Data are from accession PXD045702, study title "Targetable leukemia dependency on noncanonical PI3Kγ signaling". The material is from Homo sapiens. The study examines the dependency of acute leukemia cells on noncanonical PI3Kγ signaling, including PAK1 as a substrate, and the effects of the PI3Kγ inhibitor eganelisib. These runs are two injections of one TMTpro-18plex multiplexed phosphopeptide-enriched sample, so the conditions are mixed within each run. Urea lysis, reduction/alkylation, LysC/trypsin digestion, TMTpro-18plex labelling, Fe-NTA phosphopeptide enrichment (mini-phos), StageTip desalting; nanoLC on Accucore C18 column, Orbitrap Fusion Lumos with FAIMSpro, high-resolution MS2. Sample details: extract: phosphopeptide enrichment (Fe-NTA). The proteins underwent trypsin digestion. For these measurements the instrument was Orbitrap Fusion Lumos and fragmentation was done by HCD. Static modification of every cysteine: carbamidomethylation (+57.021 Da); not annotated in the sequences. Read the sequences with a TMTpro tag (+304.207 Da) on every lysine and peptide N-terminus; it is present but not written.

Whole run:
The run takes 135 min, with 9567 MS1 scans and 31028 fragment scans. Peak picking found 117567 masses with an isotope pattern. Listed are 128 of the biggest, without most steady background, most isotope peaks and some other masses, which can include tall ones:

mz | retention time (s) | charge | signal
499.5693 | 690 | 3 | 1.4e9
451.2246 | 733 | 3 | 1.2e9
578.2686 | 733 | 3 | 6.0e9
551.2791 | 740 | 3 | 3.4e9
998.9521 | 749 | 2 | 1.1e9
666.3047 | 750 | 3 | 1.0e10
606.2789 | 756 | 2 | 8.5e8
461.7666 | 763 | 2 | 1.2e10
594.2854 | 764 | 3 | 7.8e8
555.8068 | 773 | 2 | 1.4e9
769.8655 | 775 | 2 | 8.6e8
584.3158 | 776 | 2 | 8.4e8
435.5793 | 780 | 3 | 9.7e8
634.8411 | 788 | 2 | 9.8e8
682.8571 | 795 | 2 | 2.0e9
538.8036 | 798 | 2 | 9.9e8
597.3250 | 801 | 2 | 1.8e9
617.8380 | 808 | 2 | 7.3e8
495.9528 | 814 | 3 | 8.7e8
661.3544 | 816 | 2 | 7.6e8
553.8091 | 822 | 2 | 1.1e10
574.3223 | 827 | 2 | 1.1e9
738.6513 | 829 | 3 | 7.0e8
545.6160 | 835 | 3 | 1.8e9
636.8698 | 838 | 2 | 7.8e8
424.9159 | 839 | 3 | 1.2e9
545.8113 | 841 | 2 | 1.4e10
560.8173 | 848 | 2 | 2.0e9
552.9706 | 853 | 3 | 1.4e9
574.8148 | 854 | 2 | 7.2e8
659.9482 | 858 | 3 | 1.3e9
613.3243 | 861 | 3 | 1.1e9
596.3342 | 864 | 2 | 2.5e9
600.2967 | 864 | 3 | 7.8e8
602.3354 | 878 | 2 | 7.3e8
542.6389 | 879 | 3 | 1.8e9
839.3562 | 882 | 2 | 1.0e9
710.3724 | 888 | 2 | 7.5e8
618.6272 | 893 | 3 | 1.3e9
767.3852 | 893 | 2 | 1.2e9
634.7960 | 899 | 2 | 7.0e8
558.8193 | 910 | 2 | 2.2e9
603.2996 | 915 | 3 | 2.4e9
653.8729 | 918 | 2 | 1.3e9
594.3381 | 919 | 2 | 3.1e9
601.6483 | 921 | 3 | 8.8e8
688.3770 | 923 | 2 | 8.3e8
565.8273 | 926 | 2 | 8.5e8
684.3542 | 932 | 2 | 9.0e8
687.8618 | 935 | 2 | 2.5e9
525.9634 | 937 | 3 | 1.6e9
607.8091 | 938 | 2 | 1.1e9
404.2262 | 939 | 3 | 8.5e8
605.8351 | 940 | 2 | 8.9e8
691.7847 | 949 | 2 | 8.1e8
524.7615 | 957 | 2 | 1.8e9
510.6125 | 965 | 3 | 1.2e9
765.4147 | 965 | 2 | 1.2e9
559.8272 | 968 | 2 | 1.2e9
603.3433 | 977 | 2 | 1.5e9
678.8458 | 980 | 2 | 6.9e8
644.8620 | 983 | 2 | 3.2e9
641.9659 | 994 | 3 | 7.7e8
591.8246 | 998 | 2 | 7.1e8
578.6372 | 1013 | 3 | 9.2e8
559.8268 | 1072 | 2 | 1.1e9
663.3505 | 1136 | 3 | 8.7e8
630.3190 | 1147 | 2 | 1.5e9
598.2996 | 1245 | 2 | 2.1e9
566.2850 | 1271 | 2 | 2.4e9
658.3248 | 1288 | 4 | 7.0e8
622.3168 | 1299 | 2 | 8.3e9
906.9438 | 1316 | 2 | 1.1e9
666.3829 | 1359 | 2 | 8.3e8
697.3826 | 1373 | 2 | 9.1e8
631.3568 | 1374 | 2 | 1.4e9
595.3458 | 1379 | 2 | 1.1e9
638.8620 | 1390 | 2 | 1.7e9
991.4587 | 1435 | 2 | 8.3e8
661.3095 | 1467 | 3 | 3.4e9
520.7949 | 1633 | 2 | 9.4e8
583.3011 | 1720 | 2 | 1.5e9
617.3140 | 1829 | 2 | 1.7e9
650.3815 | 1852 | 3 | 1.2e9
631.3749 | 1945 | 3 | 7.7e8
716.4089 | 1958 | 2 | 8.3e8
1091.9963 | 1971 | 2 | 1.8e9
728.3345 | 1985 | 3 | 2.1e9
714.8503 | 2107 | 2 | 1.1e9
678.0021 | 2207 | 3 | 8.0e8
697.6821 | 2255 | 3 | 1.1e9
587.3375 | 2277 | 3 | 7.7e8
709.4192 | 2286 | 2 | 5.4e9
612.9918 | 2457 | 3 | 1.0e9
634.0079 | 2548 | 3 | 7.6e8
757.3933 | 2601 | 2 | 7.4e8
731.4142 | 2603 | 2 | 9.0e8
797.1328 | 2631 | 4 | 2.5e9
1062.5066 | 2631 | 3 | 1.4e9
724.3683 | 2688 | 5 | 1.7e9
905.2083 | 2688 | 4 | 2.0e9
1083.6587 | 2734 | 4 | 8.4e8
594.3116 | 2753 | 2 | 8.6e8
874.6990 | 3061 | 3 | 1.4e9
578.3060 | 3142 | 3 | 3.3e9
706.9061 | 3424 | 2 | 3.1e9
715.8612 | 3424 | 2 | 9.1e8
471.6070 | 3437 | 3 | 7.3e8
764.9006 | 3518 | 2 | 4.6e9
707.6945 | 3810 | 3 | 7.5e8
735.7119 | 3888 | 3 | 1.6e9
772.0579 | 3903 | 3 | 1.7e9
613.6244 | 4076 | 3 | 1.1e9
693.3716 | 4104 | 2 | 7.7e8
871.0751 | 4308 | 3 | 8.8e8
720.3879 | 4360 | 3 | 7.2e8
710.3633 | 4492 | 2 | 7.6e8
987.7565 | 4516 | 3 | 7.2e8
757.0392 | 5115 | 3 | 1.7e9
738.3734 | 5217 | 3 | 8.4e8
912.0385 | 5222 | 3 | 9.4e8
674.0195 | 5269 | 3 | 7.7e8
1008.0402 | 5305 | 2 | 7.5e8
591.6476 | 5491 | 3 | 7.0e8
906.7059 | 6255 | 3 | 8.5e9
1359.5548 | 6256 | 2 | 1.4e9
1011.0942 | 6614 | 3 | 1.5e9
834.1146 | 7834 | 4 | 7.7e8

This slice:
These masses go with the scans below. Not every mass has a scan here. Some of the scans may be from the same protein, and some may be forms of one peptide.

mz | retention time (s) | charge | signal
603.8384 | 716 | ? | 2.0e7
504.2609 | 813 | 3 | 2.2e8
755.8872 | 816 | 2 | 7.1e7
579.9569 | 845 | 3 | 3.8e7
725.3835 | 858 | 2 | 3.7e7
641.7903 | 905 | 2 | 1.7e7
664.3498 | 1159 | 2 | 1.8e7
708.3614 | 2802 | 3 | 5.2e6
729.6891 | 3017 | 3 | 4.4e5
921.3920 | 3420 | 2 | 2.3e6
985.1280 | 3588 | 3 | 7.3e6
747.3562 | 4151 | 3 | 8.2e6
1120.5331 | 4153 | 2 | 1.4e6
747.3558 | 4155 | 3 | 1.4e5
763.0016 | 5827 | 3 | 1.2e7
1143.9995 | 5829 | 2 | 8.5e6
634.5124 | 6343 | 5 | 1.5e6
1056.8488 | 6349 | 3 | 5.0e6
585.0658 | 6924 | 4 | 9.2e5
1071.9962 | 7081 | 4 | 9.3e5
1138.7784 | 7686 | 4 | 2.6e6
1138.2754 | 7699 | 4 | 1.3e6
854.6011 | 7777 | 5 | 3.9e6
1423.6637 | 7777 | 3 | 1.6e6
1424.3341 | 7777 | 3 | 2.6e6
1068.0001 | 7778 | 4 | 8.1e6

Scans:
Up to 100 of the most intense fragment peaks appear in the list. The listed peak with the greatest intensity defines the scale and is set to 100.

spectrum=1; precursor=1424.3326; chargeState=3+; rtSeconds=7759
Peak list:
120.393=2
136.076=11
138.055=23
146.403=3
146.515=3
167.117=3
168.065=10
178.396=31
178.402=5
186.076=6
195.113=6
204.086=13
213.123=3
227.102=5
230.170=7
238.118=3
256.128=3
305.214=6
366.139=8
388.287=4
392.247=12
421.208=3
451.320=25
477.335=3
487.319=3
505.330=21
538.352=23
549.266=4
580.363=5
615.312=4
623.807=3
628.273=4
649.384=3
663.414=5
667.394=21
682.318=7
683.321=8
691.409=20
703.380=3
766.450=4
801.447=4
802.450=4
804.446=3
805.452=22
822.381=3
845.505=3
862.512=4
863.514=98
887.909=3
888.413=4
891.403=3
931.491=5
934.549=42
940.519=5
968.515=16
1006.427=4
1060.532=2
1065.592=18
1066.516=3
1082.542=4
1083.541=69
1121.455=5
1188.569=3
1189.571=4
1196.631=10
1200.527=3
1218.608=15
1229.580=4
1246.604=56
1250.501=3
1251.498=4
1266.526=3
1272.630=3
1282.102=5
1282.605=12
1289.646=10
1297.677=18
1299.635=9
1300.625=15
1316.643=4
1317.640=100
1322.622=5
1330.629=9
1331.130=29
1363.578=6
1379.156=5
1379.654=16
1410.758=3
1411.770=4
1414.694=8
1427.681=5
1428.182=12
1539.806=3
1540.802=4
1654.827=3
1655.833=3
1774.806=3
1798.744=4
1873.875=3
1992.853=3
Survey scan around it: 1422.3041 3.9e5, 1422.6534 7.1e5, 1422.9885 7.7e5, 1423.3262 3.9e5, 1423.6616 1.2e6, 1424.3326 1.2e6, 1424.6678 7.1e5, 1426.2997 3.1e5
Putative peptide: SLWNYDYAPPPPPEQCLS(ph)DDEITMMAPVESK selected as M+2 - secure
Protein: Transcription initiation factor TFIID subunit 1 (TAF1, P21675)
Interpreted peaks: 136.076 Y immonium; 167.117 internal PP-CO; 195.113 internal PP; 227.102 internal PE; 305.214 whole tag; 392.247 b1; 421.208 internal PPPE; 451.320 y1; 477.335 a2; 487.319 b2-H2O; 505.330 b2; 538.352 y2; 549.266 internal PPPEQ; 615.312 internal PPPPPE; 628.273 internal PEQCL; 649.384 y3-H2O; 663.414 a3; 667.394 y3; 691.409 b3; 805.452 b4; 845.505 y5-H2O; 863.514 y5; 934.549 y6; 940.519 a5; 968.515 b5; 1065.592 y7; 1066.516 b6-NH3; 1083.541 b6; 1196.631 y8; 1218.608 a7; 1229.580 b7-NH3; 1246.604 b7; 1282.102 y20-H3PO4²⁺; 1282.605 y20-H3PO4²⁺ iso1; 1289.646 a8; 1297.677 y9; 1299.635 b8-H2O; 1300.625 b8-NH3; 1317.640 b8; 1330.629 y21-H3PO4²⁺; 1331.130 y21-H3PO4²⁺ iso1; 1379.156 y22-H3PO4²⁺; 1379.654 y22-H3PO4²⁺ iso1; 1410.758 y10; 1411.770 y10 iso1; 1414.694 b9; 1427.681 y23-H3PO4²⁺; 1428.182 y23-H3PO4²⁺ iso1; 1539.806 y11; 1540.802 y11 iso1; 1654.827 y12; 1655.833 y12 iso1

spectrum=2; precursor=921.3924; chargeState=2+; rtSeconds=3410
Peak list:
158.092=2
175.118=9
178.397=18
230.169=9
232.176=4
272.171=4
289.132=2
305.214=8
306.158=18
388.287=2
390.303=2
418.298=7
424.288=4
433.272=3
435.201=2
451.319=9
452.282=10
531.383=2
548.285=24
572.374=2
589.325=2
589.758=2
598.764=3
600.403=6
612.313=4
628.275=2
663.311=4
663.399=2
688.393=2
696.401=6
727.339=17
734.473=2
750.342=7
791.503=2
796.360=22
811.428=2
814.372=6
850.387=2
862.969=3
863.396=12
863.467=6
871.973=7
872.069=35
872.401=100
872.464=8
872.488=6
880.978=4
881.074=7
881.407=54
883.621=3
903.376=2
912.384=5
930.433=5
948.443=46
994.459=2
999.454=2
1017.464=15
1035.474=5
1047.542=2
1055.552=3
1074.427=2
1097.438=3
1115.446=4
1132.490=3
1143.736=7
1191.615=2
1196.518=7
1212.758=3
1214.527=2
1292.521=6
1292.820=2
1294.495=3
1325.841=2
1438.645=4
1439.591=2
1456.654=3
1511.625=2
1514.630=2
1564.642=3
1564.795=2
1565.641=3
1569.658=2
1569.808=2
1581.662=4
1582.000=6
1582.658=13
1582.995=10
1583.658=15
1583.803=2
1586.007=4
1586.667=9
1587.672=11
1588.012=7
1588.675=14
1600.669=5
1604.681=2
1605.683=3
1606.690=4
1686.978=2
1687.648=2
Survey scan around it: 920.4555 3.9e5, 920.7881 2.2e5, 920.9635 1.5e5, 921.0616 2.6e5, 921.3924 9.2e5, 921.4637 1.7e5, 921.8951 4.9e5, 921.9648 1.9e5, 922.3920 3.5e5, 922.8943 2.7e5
Putative peptide: FCDS(ph)PTSDLEMR - secure
Protein: Zinc finger protein 609 (ZNF609, O15014)
Interpreted peaks: 158.092 y1-NH3; 175.118 y1; 289.132 y2-NH3; 305.214 whole tag; 306.158 y2; 424.288 a1; 435.201 y3; 452.282 b1; 548.285 y4; 612.313 b2; 663.311 y5; 727.339 b3; 750.342 y6; 796.360 b4-H3PO4; 872.401 precursor-H3PO4²⁺; 912.384 precursor-H2O²⁺; 930.433 y8-H2O; 948.443 y8; 994.459 b6-H3PO4; 1017.464 y9-H3PO4; 1074.427 b6-H2O; 1097.438 y9-H2O; 1115.446 y9; 1132.490 y10-H3PO4; 1196.518 b8-H3PO4; 1292.521 y11-H3PO4; 1294.495 b8; 1438.645 b10-H3PO4

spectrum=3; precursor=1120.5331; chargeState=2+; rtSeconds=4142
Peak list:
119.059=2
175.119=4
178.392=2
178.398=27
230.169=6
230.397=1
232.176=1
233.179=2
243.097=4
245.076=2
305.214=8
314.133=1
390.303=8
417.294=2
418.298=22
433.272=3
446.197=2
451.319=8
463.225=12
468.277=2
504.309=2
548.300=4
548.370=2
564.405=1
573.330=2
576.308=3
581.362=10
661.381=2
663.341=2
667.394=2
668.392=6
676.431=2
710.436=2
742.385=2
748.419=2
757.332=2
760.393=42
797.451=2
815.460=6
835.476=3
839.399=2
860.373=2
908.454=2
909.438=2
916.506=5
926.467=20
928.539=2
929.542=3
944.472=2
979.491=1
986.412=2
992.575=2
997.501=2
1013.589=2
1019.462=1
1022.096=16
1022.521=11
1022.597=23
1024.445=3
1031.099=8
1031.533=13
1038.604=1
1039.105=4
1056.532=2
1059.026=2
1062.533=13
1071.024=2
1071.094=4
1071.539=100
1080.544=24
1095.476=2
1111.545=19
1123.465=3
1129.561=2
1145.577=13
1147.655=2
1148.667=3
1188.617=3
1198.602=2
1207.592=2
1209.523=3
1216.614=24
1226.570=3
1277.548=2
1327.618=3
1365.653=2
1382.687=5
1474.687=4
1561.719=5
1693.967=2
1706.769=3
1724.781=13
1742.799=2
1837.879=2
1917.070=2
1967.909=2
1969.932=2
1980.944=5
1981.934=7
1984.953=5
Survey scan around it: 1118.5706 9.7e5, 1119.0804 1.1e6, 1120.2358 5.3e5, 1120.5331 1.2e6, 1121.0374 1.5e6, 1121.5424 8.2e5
Putative peptide: IYSFTDNAPS(ph)PSIGGSSR - secure
Protein: Zinc finger protein 609 (ZNF609, O15014)
Interpreted peaks: 175.119 y1; 305.214 whole tag; 390.303 a1; 418.298 b1; 446.197 y5-NH3; 463.225 y5; 576.308 y6; 581.362 b2; 663.341 y7; 668.392 b3; 742.385 y8-H2O; 760.393 y8; 797.451 b4-H2O; 815.460 b4; 916.506 b5; 926.467 y10-H3PO4; 997.501 y11-H3PO4; 1024.445 y10; 1031.533 b6; 1071.539 precursor-H3PO4²⁺; 1095.476 y11; 1145.577 b7; 1188.617 a8; 1198.602 b8-H2O; 1209.523 y12; 1216.614 b8; 1226.570 y13-H3PO4; 1327.618 y14-H3PO4; 1382.687 b10-H3PO4; 1474.687 y15-H3PO4; 1561.719 y16-H3PO4; 1724.781 y17-H3PO4

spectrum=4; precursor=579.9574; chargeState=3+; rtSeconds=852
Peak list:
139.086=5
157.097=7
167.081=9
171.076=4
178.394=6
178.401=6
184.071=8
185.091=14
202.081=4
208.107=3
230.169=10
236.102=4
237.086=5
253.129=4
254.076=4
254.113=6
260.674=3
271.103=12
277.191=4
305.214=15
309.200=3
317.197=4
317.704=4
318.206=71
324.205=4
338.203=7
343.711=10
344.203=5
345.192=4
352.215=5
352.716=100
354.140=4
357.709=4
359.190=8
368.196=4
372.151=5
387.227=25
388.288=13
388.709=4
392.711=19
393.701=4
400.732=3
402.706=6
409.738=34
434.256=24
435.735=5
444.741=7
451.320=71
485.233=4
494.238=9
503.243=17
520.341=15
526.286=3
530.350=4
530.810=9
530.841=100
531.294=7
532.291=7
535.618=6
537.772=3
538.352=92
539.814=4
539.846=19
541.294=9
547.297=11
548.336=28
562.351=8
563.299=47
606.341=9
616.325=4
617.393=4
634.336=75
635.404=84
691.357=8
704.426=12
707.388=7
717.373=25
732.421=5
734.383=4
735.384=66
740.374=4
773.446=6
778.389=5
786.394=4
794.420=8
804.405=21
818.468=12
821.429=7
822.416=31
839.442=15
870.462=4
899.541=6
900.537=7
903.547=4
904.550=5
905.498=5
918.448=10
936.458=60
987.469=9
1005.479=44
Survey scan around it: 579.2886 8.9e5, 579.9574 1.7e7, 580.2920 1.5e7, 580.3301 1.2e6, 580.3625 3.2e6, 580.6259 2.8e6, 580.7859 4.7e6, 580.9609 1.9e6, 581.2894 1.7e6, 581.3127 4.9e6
Putative peptide: EEATSNS(ph)PSK - secure
Protein: Transcription initiation factor TFIID subunit 1 (TAF1, P21675) (or a close relative)
Interpreted peaks: 157.097 internal PS-CO; 167.081 internal PS-H2O; 184.071 internal SN-H2O; 185.091 internal PS; 202.081 internal SN; 260.674 y2-H2O²⁺; 305.214 whole tag; 309.200 y3-H2O²⁺; 318.206 y3²⁺; 352.716 y4-H3PO4²⁺; 409.738 y5-H3PO4²⁺; 434.256 b1; 451.320 y1; 520.341 y2-H2O; 538.352 y2; 547.297 precursor-H3PO4³⁺; 563.299 b2; 606.341 a3; 616.325 b3-H2O; 617.393 y3-H2O; 634.336 b3; 635.404 y3; 704.426 y4-H3PO4; 707.388 a4; 717.373 b4-H2O; 735.384 b4; 794.420 a5; 804.405 b5-H2O; 818.468 y5-H3PO4; 822.416 b5; 905.498 y6-H3PO4; 918.448 b6-H2O; 936.458 b6; 1005.479 b7-H3PO4

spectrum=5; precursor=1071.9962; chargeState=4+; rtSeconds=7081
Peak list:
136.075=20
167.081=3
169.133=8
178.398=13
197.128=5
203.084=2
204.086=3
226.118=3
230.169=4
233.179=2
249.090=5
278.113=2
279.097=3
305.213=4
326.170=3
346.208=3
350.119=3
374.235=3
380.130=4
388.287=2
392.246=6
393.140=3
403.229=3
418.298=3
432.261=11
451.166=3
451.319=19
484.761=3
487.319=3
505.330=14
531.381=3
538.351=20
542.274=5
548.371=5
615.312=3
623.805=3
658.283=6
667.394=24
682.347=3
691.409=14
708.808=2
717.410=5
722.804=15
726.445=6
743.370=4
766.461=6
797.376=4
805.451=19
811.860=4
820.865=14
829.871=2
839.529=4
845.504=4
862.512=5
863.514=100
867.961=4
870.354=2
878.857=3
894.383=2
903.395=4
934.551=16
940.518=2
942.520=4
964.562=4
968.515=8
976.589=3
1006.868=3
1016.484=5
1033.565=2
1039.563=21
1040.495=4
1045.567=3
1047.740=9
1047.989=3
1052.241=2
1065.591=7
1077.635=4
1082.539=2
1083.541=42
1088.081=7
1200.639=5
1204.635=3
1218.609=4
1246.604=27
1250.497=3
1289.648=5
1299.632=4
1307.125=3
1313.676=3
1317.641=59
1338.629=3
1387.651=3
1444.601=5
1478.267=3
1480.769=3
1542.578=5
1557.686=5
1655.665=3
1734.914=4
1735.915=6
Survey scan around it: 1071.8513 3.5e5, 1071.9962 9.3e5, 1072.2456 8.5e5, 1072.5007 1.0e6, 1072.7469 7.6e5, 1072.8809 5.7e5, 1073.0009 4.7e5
Putative peptide: SLWNYDYAPPPPPEQCLS(ph)DDEITM(ox)MAPVESK - probable
Protein: Transcription initiation factor TFIID subunit 1 (TAF1, P21675)
Interpreted peaks: 136.075 Y immonium; 169.133 internal PV-CO; 197.128 internal PV; 203.084 internal MA; 249.090 internal TM(ox); 278.113 internal NY; 279.097 internal YD; 305.213 whole tag; 326.170 internal PVE; 350.119 internal M(ox)MA; 380.130 internal TM(ox)M; 392.246 b1; 393.140 internal NYD; 432.261 y5²⁺; 451.166 internal TM(ox)MA; 451.319 y1; 487.319 b2-H2O; 505.330 b2; 538.351 y2; 615.312 internal PPPPPE; 667.394 y3; 691.409 b3; 766.461 y4; 805.451 b4; 845.504 y5-H2O; 863.514 y5; 934.551 y6; 940.518 a5; 968.515 b5; 1065.591 y7; 1083.541 b6; 1218.609 a7; 1246.604 b7; 1289.648 a8; 1299.632 b8-H2O; 1313.676 y9; 1317.641 b8; 1338.629 y21-H3PO4²⁺

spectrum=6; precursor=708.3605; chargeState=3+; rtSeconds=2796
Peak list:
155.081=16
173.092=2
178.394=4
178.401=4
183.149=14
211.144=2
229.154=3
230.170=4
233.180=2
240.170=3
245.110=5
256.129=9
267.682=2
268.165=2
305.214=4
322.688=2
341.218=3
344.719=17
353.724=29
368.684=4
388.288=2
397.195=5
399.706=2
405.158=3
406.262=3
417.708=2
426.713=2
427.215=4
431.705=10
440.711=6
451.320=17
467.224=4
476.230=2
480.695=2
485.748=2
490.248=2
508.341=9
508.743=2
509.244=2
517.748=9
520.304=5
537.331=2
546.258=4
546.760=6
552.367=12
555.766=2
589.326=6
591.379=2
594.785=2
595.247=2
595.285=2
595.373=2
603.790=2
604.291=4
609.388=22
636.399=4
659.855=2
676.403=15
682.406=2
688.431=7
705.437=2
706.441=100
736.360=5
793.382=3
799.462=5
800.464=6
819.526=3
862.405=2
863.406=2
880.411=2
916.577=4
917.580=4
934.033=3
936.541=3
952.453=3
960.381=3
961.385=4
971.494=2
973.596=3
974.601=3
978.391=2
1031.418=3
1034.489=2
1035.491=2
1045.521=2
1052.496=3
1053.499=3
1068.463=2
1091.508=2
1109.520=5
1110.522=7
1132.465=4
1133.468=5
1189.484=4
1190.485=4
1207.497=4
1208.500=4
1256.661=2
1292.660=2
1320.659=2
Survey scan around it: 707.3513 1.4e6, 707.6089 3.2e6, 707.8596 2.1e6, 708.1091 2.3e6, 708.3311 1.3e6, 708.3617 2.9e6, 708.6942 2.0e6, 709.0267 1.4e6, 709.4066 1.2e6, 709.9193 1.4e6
Putative peptide: TNS(ph)M(ox)GSATGPLPGTK - secure
Protein: Zinc finger protein 609 (ZNF609, O15014)
Interpreted peaks: 155.081 internal GP; 173.092 internal AT; 183.149 internal PL-CO; 211.144 internal PL; 256.129 internal TGP; 267.682 y2-H2O²⁺; 268.165 internal GPL; 305.214 whole tag; 344.719 y4-H2O²⁺; 353.724 y4²⁺; 406.262 b1; 451.320 y1; 520.304 b2; 552.367 y2; 589.326 b3-H3PO4; 591.379 y3-H2O; 609.388 y3; 688.431 y4-H2O; 706.441 y4; 736.360 b4-H3PO4; 793.382 b5-H3PO4; 819.526 y5; 880.411 b6-H3PO4; 916.577 y6; 917.580 y6 iso1; 960.381 b6-H2O; 973.596 y7; 978.391 b6; 1031.418 b7-H2O; 1052.496 b8-H3PO4; 1053.499 b8-H3PO4 iso1; 1109.520 b9-H3PO4; 1132.465 b8-H2O; 1133.468 b8-H2O iso1; 1189.484 b9-H2O; 1190.485 b9-H2O iso1; 1207.497 b9; 1208.500 b9 iso1

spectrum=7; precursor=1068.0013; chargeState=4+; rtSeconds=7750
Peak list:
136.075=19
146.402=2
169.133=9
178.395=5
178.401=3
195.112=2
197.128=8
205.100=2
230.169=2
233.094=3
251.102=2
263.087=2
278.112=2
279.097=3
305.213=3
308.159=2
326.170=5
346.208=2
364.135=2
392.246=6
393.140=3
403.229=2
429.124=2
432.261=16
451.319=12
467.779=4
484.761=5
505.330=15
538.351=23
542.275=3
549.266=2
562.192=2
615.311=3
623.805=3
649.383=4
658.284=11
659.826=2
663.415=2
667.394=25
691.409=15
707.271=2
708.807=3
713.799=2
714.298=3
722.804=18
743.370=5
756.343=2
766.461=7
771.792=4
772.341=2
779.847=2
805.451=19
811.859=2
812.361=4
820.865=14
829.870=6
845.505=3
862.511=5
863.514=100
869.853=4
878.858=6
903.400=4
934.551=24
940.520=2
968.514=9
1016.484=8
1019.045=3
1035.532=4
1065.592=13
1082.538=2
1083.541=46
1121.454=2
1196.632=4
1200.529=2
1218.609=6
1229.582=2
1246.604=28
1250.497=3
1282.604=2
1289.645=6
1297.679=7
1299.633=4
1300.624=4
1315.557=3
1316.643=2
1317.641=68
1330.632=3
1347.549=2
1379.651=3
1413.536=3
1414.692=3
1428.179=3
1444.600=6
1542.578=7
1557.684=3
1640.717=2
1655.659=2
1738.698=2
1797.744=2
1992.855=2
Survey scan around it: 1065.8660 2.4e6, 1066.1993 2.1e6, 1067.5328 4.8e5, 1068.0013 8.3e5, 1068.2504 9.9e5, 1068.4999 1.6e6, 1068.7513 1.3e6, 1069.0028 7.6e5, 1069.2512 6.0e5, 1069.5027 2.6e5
Relative to scan 5, the neutral mass is about 15.98 Da lighter. Recurring here: scan 5's y1, y2, y3, y4, y5, y5²⁺, y6 and y7. Shifted by that mass: scan 5's y9 to 1297.679.
Putative peptide: SLWNYDYAPPPPPEQCLS(ph)DDEITMMAPVESK - secure
Protein: Transcription initiation factor TFIID subunit 1 (TAF1, P21675)
Interpreted peaks: 136.075 Y immonium; 169.133 internal PV-CO; 195.112 internal PP; 197.128 internal PV; 205.100 internal TM-CO; 233.094 internal TM; 251.102 internal YD-CO; 263.087 internal MM; 278.112 internal NY; 279.097 internal YD; 305.213 whole tag; 308.159 internal PVE-H2O; 326.170 internal PVE; 364.135 internal TMM; 392.246 b1; 393.140 internal NYD; 432.261 y5²⁺; 451.319 y1; 467.779 y6²⁺; 505.330 b2; 538.351 y2; 549.266 internal PPPEQ; 615.311 internal PPPPPE; 649.383 y3-H2O; 663.415 a3; 667.394 y3; 691.409 b3; 766.461 y4; 805.451 b4; 845.505 y5-H2O; 863.514 y5; 934.551 y6; 940.520 a5; 968.514 b5; 1065.592 y7; 1083.541 b6; 1196.632 y8; 1218.609 a7; 1229.582 b7-NH3; 1246.604 b7; 1289.645 a8; 1297.679 y9; 1299.633 b8-H2O; 1300.624 b8-NH3; 1317.641 b8; 1330.632 y21-H3PO4²⁺; 1414.692 b9

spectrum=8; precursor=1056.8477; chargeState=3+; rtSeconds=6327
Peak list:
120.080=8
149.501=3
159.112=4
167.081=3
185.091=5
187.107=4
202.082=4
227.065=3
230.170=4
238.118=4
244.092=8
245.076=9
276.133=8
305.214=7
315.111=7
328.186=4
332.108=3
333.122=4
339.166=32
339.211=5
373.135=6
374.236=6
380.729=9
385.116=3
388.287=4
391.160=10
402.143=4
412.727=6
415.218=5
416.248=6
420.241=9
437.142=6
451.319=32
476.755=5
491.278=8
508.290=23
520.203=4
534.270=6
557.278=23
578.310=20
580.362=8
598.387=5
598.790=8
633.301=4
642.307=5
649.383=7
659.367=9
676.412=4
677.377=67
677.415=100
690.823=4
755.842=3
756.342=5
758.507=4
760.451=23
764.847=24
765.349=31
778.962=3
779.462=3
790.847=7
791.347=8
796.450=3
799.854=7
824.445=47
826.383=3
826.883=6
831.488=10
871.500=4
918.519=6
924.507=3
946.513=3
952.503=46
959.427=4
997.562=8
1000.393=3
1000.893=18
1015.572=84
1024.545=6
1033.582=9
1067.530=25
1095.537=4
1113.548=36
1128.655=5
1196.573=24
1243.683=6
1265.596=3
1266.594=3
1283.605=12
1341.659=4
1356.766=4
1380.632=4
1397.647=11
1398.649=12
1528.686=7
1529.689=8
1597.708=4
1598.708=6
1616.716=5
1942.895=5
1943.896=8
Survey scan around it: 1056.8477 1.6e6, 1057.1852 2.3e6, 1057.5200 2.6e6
Putative peptide: DASVFQDESNMSVLDIPSAT(ph)PEK - secure
Protein: Transcription initiation factor TFIID subunit 1 (TAF1, P21675)
Interpreted peaks: 120.080 F immonium; 159.112 internal SV-CO; 167.081 internal PS-H2O; 185.091 internal PS; 187.107 internal SV; 202.082 internal SN; 227.065 internal DE-H2O; 244.092 internal QD; 245.076 internal DE; 276.133 internal FQ; 305.214 whole tag; 315.111 internal SNM-H2O; 328.186 internal VLD; 332.108 internal DES; 333.122 internal SNM; 339.211 y3²⁺; 373.135 internal QDE; 380.729 y4-H3PO4²⁺; 391.160 internal FQD; 415.218 internal SVLD; 416.248 y5-H3PO4²⁺; 420.241 b1; 437.142 internal PSAT(ph); 451.319 y1; 491.278 b2; 508.290 y7-H3PO4²⁺; 520.203 internal FQDE; 557.278 y7²⁺; 578.310 b3; 580.362 y2; 649.383 a4; 659.367 b4-H2O; 677.377 b4; 677.415 y3; 760.451 y4-H3PO4; 796.450 a5; 824.445 b5; 831.488 y5-H3PO4; 918.519 y6-H3PO4; 924.507 a6; 952.503 b6; 1015.572 y7-H3PO4; 1067.530 b7; 1095.537 y7-H2O; 1113.548 y7; 1128.655 y8-H3PO4; 1196.573 b8; 1243.683 y9-H3PO4; 1265.596 b9-H2O; 1266.594 b9-H2O iso1; 1283.605 b9; 1341.659 y9; 1356.766 y10-H3PO4; 1380.632 b10-NH3; 1397.647 b10; 1398.649 b10 iso1; 1528.686 b11; 1529.689 b11 iso1; 1597.708 b12-H2O; 1598.708 b12-H2O iso1; 1942.895 b15; 1943.896 b15 iso1

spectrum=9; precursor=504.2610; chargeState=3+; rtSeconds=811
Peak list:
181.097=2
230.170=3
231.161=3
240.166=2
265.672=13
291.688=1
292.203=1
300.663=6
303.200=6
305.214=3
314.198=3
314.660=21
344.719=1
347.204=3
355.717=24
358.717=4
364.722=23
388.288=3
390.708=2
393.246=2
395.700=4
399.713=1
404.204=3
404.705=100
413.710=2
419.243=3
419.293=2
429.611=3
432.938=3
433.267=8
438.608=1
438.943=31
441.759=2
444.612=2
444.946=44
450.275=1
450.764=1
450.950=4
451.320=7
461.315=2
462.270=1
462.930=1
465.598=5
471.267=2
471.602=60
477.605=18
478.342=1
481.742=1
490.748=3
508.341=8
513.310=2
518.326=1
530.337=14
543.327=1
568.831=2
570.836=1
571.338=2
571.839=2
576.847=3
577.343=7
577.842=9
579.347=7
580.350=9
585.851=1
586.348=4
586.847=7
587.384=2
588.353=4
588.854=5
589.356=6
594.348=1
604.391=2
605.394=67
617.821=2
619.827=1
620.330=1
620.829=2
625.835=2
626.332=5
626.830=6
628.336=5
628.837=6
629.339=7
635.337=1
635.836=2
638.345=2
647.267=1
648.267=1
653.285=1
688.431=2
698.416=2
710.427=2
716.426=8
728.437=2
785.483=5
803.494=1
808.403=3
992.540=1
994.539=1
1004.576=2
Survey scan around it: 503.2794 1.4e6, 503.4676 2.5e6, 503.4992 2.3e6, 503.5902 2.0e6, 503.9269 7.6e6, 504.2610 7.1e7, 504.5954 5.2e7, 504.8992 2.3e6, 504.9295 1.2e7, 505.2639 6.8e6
Putative peptide: RS(ph)PT(ph)PGK - secure
Protein: Microtubule-associated protein 1A (MAP1A, P78559)
Interpreted peaks: 231.161 b1²⁺; 265.672 b2-H3PO4²⁺; 303.200 y3²⁺; 305.214 whole tag; 314.198 b3-H3PO4²⁺; 314.660 b2²⁺; 344.719 y4-H3PO4²⁺; 393.246 y5-H3PO4²⁺; 404.705 b4-H3PO4²⁺; 451.320 y1; 461.315 b1; 471.602 precursor-H3PO4³⁺; 481.742 b6-H3PO4²⁺; 508.341 y2; 530.337 b2-H3PO4; 587.384 y3-H2O; 605.394 y3; 688.431 y4-H3PO4; 785.483 y5-H3PO4; 808.403 b4-H3PO4

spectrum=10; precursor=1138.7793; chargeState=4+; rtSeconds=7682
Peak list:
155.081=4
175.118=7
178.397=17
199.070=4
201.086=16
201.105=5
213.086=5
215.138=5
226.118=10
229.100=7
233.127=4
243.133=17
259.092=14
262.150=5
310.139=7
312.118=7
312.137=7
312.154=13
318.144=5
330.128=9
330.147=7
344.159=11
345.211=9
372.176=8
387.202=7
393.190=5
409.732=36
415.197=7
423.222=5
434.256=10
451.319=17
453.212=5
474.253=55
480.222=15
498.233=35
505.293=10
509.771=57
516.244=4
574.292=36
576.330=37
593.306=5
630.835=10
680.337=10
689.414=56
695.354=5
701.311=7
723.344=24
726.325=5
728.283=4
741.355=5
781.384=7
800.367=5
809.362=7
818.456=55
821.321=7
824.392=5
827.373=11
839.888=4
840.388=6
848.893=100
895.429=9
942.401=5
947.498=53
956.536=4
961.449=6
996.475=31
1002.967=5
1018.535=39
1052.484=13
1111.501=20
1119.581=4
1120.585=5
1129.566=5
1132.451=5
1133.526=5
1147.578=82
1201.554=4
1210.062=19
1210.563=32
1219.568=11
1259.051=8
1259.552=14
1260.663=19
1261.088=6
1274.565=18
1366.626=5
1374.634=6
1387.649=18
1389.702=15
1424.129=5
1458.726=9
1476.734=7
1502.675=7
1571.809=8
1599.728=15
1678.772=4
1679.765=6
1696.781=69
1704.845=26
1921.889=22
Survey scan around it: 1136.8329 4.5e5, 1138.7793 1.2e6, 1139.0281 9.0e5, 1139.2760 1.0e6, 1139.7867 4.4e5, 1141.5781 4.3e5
Putative peptide: EAALEEAELESLDPMTPGPYT(ph)PQPPDLYDTNTSLSMSR selected as M+2 - probable
Protein: Transcription initiation factor TFIID subunit 1 (TAF1, P21675)
Interpreted peaks: 155.081 internal PG; 175.118 y1; 201.086 internal EA; 201.105 internal PM-CO; 213.086 internal DP; 215.138 internal LE-CO; 226.118 internal PQ; 229.100 internal PM; 243.133 internal LE; 259.092 internal EE; 262.150 y2; 310.139 internal PPD; 312.118 internal EEA-H2O; 312.137 internal PMT-H2O; 318.144 internal GPY; 330.128 internal EEA; 330.147 internal PMT; 372.176 internal LEE; 393.190 y3; 415.197 internal PGPY; 423.222 internal PPDL; 434.256 b1; 480.222 y4; 505.293 b2; 576.330 b3; 593.306 y5; 680.337 y6; 689.414 b4; 701.311 internal PPDLYD; 781.384 y7; 800.367 y14²⁺; 818.456 b5; 839.888 y15-H2O²⁺; 840.388 y15-NH3²⁺; 848.893 y15²⁺; 895.429 y8; 947.498 b6; 961.449 y17²⁺; 996.475 y9; 1002.967 y18-H3PO4²⁺; 1018.535 b7; 1111.501 y10; 1119.581 a8; 1120.585 a8 iso1; 1129.566 b8-H2O; 1147.578 b8; 1210.062 y22-H3PO4²⁺; 1210.563 y22-H3PO4²⁺ iso1; 1259.051 y22²⁺; 1259.552 y22²⁺ iso1; 1260.663 b9; 1274.565 y11; 1374.634 y25-H3PO4²⁺; 1387.649 y12; 1389.702 b10; 1458.726 b11-H2O; 1476.734 b11; 1502.675 y13; 1571.809 b12-H2O; 1599.728 y14; 1678.772 y15-H2O; 1679.765 y15-NH3; 1696.781 y15; 1704.845 b13; 1921.889 y17

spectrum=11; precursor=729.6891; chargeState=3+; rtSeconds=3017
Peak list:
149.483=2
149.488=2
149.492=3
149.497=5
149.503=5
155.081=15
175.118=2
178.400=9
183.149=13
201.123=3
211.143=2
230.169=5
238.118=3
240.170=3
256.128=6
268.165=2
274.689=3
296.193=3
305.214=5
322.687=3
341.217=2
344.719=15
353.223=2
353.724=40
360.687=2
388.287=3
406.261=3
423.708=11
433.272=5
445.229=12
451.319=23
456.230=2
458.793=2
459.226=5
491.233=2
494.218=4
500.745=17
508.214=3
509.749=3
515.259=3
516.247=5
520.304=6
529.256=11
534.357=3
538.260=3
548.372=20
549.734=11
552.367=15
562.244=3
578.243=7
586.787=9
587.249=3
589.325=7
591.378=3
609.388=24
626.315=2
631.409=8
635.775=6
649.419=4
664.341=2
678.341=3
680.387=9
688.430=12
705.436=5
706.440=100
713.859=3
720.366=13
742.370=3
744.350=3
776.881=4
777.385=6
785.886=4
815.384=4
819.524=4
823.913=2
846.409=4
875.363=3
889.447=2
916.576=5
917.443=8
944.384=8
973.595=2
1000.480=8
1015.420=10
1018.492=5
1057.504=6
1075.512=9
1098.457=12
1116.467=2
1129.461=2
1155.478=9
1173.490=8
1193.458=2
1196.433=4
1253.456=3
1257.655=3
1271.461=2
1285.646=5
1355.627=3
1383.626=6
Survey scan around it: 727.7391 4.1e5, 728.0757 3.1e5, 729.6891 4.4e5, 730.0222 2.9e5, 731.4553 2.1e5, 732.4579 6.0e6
Compared with scan 6, this peptide measures about 63.99 Da heavier. Recurring here: scan 6's y1, y2, y3, y4, y4²⁺, y5, y6 and y7. Shifted by that mass: that scan's b9 to 1271.461.
Putative peptide: TNS(ph)MGS(ph)ATGPLPGTK - probable
Protein: Zinc finger protein 609 (ZNF609, O15014)
Interpreted peaks: 155.081 internal GP; 183.149 internal PL-CO; 211.143 internal PL; 238.118 internal TGP-H2O; 256.128 internal TGP; 268.165 internal GPL; 296.193 y3-H2O²⁺; 305.214 whole tag; 344.719 y4-H2O²⁺; 353.724 y4²⁺; 406.261 b1; 451.319 y1; 458.793 y6²⁺; 520.304 b2; 534.357 y2-H2O; 552.367 y2; 589.325 b3-H3PO4; 591.378 y3-H2O; 609.388 y3; 688.430 y4-H2O; 706.440 y4; 720.366 b4-H3PO4; 777.385 b5-H3PO4; 819.524 y5; 875.363 b5; 916.576 y6; 944.384 b6-H3PO4; 973.595 y7; 1015.420 b7-H3PO4; 1116.467 b8-H3PO4; 1173.490 b9-H3PO4; 1196.433 b8-H2O; 1253.456 b9-H2O; 1271.461 b9; 1383.626 b11-H3PO4

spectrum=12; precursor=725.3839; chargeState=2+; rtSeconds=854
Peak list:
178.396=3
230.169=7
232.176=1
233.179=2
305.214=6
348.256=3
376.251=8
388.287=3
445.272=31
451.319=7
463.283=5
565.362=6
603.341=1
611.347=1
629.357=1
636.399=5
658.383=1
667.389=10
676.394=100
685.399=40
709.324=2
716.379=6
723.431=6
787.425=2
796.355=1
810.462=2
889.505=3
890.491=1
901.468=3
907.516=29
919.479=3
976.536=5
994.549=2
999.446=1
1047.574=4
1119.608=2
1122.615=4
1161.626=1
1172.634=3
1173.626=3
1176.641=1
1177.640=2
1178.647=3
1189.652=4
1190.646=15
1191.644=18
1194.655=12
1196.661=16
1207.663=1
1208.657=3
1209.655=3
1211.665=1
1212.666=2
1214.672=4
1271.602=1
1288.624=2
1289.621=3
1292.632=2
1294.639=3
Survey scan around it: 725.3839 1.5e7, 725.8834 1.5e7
Putative peptide: AS(ph)PSSANK - secure
Protein: Zinc finger protein 609 (ZNF609, O15014)
Interpreted peaks: 305.214 whole tag; 348.256 a1; 376.251 b1; 445.272 b2-H3PO4; 451.319 y1; 565.362 y2; 629.357 b4-H3PO4; 636.399 y3; 676.394 precursor-H3PO4²⁺; 709.324 b4-H2O; 716.379 precursor-H2O²⁺; 723.431 y4; 787.425 b6-H3PO4; 796.355 b5-H2O; 810.462 y5; 889.505 y6-H2O; 890.491 y6-NH3; 901.468 b7-H3PO4; 907.516 y6; 976.536 y7-H3PO4; 999.446 b7

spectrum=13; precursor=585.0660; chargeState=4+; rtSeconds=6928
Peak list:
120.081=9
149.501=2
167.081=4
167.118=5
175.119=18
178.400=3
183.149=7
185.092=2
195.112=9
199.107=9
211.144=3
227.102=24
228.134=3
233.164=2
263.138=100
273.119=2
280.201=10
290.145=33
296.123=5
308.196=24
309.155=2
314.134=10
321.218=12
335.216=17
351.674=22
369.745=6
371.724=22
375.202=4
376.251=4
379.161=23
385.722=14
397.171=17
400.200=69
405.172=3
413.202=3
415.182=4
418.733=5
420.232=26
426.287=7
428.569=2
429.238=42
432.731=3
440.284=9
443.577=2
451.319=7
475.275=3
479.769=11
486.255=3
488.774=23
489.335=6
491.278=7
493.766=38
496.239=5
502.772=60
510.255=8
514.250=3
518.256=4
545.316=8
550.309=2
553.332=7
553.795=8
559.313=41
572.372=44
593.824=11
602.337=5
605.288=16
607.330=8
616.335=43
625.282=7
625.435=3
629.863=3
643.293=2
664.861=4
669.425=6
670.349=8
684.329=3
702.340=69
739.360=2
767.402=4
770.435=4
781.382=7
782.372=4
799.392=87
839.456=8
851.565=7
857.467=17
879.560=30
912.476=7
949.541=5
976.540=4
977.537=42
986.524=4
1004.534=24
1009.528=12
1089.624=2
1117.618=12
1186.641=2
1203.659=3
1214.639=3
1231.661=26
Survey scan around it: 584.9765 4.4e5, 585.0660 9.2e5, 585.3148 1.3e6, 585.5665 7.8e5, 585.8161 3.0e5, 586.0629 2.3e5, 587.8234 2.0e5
Putative peptide: GELS(-h2o)PSFLNPPLPPSIDDR - favoured; alternatively GELSPS(-h2o)FLNPPLPPSIDDR - outside chance
The peaks do not settle the modification site.
Protein: Microtubule-associated protein 1A (MAP1A, P78559)
Interpreted peaks for the first candidate: 120.081 F immonium; 175.119 y1; 273.119 y2-NH3; 290.145 y2; 308.196 internal PPL; 309.155 internal NPP; 351.674 y6²⁺; 375.202 internal FLN; 400.200 y7²⁺; 405.172 y3; 413.202 internal PSID; 491.278 b2; 510.255 internal PPSID; 518.256 y4; 553.795 y10²⁺; 605.288 y5; 625.282 internal PPSIDD; 684.329 y6-H2O; 702.340 y6; 770.435 b5; 781.382 y7-H2O; 782.372 y7-NH3; 799.392 y7; 839.456 b6-H2O; 857.467 b6; 912.476 y8; 976.540 a7; 986.524 b7-H2O; 1004.534 b7; 1009.528 y9; 1089.624 a8; 1117.618 b8; 1203.659 a9; 1214.639 b9-NH3; 1231.661 b9

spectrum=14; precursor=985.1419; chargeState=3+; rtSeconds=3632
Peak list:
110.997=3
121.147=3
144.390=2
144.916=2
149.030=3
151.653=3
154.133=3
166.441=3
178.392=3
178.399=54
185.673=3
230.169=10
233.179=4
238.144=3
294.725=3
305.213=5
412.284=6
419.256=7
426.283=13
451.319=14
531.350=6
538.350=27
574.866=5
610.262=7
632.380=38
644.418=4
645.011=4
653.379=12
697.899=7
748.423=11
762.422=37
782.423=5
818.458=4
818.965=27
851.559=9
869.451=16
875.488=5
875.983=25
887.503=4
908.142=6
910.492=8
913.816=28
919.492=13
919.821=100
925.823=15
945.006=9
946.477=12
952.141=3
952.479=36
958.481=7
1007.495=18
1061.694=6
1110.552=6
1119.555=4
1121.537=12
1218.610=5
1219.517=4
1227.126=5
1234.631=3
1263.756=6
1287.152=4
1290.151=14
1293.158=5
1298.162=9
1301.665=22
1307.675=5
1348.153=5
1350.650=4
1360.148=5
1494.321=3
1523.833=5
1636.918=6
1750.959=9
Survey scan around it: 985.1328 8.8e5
Putative peptide: NKPLSDMELNS(ph)S(ph)SEDSK - probable
Protein: Zinc finger protein 609 (ZNF609, O15014)
Interpreted peaks: 305.213 whole tag; 419.256 b1; 426.283 b2²⁺; 451.319 y1; 531.350 b4²⁺; 538.350 y2; 574.866 b5²⁺; 610.262 y8-H3PO4²⁺; 632.380 b6²⁺; 653.379 y3; 697.899 b7²⁺; 762.422 b8²⁺; 782.423 y4; 818.965 b9²⁺; 851.559 b2; 869.451 y5; 875.983 b10²⁺; 910.492 b11-H3PO4²⁺; 952.479 precursor-H3PO4³⁺; 1061.694 b4; 1219.517 y8-H3PO4; 1263.756 b6; 1523.833 b8; 1636.918 b9; 1750.959 b10

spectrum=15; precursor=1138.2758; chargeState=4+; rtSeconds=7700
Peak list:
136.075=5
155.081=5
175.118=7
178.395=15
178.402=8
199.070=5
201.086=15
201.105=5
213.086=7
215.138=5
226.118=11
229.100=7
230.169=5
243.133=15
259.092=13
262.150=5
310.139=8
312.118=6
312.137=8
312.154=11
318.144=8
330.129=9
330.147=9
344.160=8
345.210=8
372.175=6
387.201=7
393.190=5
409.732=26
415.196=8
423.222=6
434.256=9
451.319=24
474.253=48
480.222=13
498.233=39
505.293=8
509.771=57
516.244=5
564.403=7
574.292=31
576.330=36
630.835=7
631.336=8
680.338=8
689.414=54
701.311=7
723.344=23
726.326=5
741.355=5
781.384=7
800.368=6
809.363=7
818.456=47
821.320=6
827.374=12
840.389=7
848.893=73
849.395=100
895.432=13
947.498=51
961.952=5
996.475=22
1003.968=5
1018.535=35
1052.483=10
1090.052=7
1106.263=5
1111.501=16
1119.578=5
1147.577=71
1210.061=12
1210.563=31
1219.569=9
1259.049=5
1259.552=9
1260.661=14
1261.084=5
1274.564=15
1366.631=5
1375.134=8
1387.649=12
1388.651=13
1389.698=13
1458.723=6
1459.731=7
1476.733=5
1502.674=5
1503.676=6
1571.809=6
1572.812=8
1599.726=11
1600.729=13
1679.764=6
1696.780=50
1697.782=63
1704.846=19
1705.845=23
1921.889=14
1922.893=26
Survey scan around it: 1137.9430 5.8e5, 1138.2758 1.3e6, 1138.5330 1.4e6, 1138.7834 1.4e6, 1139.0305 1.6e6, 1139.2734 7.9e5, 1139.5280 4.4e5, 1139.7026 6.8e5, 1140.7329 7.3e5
Putative peptide: EAALEEAELESLDPMTPGPYT(ph)PQPPDLYDTNTSLSMSR - probable; alternatively EAALEEAELESLDPMT(ph)PGPYTPQPPDLYDTNTSLSMSR - outside chance
The peaks do not settle the modification site.
Protein: Transcription initiation factor TFIID subunit 1 (TAF1, P21675)
Interpreted peaks for the first candidate: 136.075 Y immonium; 155.081 internal PG; 175.118 y1; 201.086 internal EA; 201.105 internal PM-CO; 213.086 internal DP; 215.138 internal LE-CO; 226.118 internal PQ; 229.100 internal PM; 243.133 internal LE; 259.092 internal EE; 262.150 y2; 310.139 internal PPD; 312.118 internal EEA-H2O; 312.137 internal PMT-H2O; 318.144 internal GPY; 330.129 internal EEA; 330.147 internal PMT; 372.175 internal LEE; 393.190 y3; 415.196 internal PGPY; 423.222 internal PPDL; 434.256 b1; 480.222 y4; 505.293 b2; 576.330 b3; 680.338 y6; 689.414 b4; 701.311 internal PPDLYD; 781.384 y7; 800.368 y14²⁺; 818.456 b5; 848.893 y15²⁺; 849.395 y15²⁺ iso1; 895.432 y8; 947.498 b6; 996.475 y9; 1018.535 b7; 1111.501 y10; 1119.578 a8; 1147.577 b8; 1210.061 y22-H3PO4²⁺; 1210.563 y22-H3PO4²⁺ iso1; 1259.049 y22²⁺; 1259.552 y22²⁺ iso1; 1260.661 b9; 1274.564 y11; 1387.649 y12; 1388.651 y12 iso1; 1389.698 b10; 1458.723 b11-H2O; 1459.731 b11-H2O iso1; 1476.733 b11; 1502.674 y13; 1503.676 y13 iso1; 1571.809 b12-H2O; 1572.812 b12-H2O iso1; 1599.726 y14; 1600.729 y14 iso1; 1679.764 y15-NH3; 1696.780 y15; 1697.782 y15 iso1; 1704.846 b13; 1705.845 b13 iso1; 1921.889 y17; 1922.893 y17 iso1

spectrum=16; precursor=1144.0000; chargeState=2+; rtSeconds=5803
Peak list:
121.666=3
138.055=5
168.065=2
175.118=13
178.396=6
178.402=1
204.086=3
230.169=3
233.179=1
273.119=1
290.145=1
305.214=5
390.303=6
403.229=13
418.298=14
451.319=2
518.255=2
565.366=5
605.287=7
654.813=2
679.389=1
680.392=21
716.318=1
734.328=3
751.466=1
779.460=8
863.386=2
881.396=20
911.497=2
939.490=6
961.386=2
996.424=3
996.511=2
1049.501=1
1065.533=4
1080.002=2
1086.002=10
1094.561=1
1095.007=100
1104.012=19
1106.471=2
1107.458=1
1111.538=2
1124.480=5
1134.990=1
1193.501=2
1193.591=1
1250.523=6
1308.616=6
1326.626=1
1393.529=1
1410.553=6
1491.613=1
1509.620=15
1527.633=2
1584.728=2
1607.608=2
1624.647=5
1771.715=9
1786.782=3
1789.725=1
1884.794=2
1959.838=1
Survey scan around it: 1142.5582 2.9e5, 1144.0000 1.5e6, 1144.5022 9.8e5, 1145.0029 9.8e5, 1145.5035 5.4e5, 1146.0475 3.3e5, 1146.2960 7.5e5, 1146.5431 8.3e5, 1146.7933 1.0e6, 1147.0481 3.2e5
Putative peptide: LFDVCGS(ph)QDFESDLDR - secure
Protein: DNA repair protein RAD50 (RAD50, Q92878)
Interpreted peaks: 175.118 y1; 273.119 y2-NH3; 290.145 y2; 305.214 whole tag; 390.303 a1; 403.229 y3; 418.298 b1; 518.255 y4; 565.366 b2; 605.287 y5; 680.392 b3; 716.318 y6-H2O; 734.328 y6; 751.466 a4; 779.460 b4; 863.386 y7-H2O; 881.396 y7; 911.497 a5; 939.490 b5; 996.424 y8; 996.511 b6; 1065.533 b7-H3PO4; 1095.007 precursor-H3PO4²⁺; 1106.471 y9-H2O; 1107.458 y9-NH3; 1124.480 y9; 1134.990 precursor-H2O²⁺; 1193.501 y10-H3PO4; 1193.591 b8-H3PO4; 1250.523 y11-H3PO4; 1308.616 b9-H3PO4; 1410.553 y12-H3PO4; 1509.620 y13-H3PO4; 1584.728 b11-H3PO4; 1607.608 y13; 1624.647 y14-H3PO4; 1771.715 y15-H3PO4; 1786.782 b13-H3PO4

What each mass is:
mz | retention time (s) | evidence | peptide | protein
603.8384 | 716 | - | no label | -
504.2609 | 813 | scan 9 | RS(ph)PT(ph)PGK | MAP1A
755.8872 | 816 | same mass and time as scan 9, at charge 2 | RS(ph)PT(ph)PGK | MAP1A
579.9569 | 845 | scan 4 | EEATSNS(ph)PSK | TAF1 (or a close relative)
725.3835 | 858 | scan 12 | AS(ph)PSSANK | ZNF609
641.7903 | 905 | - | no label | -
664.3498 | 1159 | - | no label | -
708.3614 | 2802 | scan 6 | TNS(ph)M(ox)GSATGPLPGTK | ZNF609
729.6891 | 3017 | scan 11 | TNS(ph)MGS(ph)ATGPLPGTK | ZNF609
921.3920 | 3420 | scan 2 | FCDS(ph)PTSDLEMR | ZNF609
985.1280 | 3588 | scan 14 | NKPLSDMELNS(ph)S(ph)SEDSK | ZNF609
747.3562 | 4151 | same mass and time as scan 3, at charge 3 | IYSFTDNAPS(ph)PSIGGSSR | ZNF609
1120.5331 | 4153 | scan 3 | IYSFTDNAPS(ph)PSIGGSSR | ZNF609
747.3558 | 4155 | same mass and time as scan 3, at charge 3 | IYSFTDNAPS(ph)PSIGGSSR | ZNF609
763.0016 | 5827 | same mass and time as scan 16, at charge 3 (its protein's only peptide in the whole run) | LFDVCGS(ph)QDFESDLDR | RAD50 (rests on one peptide)
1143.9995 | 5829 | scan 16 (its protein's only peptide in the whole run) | LFDVCGS(ph)QDFESDLDR | RAD50 (rests on one peptide)
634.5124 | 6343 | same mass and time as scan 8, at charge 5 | DASVFQDESNMSVLDIPSAT(ph)PEK | TAF1
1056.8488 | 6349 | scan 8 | DASVFQDESNMSVLDIPSAT(ph)PEK | TAF1
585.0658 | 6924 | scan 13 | GELS(-h2o)PSFLNPPLPPSIDDR (site uncertain) | MAP1A
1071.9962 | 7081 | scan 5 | SLWNYDYAPPPPPEQCLS(ph)DDEITM(ox)MAPVESK | TAF1
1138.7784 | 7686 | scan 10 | EAALEEAELESLDPMTPGPYT(ph)PQPPDLYDTNTSLSMSR selected as M+2 | TAF1
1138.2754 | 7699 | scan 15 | EAALEEAELESLDPMTPGPYT(ph)PQPPDLYDTNTSLSMSR (site uncertain) | TAF1
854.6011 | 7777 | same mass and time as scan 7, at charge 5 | SLWNYDYAPPPPPEQCLS(ph)DDEITMMAPVESK | TAF1
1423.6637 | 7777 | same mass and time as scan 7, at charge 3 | SLWNYDYAPPPPPEQCLS(ph)DDEITMMAPVESK | TAF1
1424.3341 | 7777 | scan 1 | SLWNYDYAPPPPPEQCLS(ph)DDEITMMAPVESK selected as M+2 | TAF1
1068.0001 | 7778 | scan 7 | SLWNYDYAPPPPPEQCLS(ph)DDEITMMAPVESK | TAF1

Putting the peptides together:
- Scans 1, 4, 5, 7, 8, 10 and 15: 4 peptides of Transcription initiation factor TFIID subunit 1 (TAF1, P21675). These scans cover residues 311-341, 539-548 and 1644-1704 of its 1893 residues. 1 of the peptides could also come from a close relative.
- Scans 2, 3, 6, 11, 12 and 14: 5 peptides of Zinc finger protein 609 (ZNF609, O15014). These scans cover residues 355-366, 432-439, 442-458, 465-479 and 795-812 of its 1411 residues.
- Scans 9 and 13: 2 peptides of Microtubule-associated protein 1A (MAP1A, P78559). These scans cover residues 2446-2464 and 2628-2634 of its 2803 residues.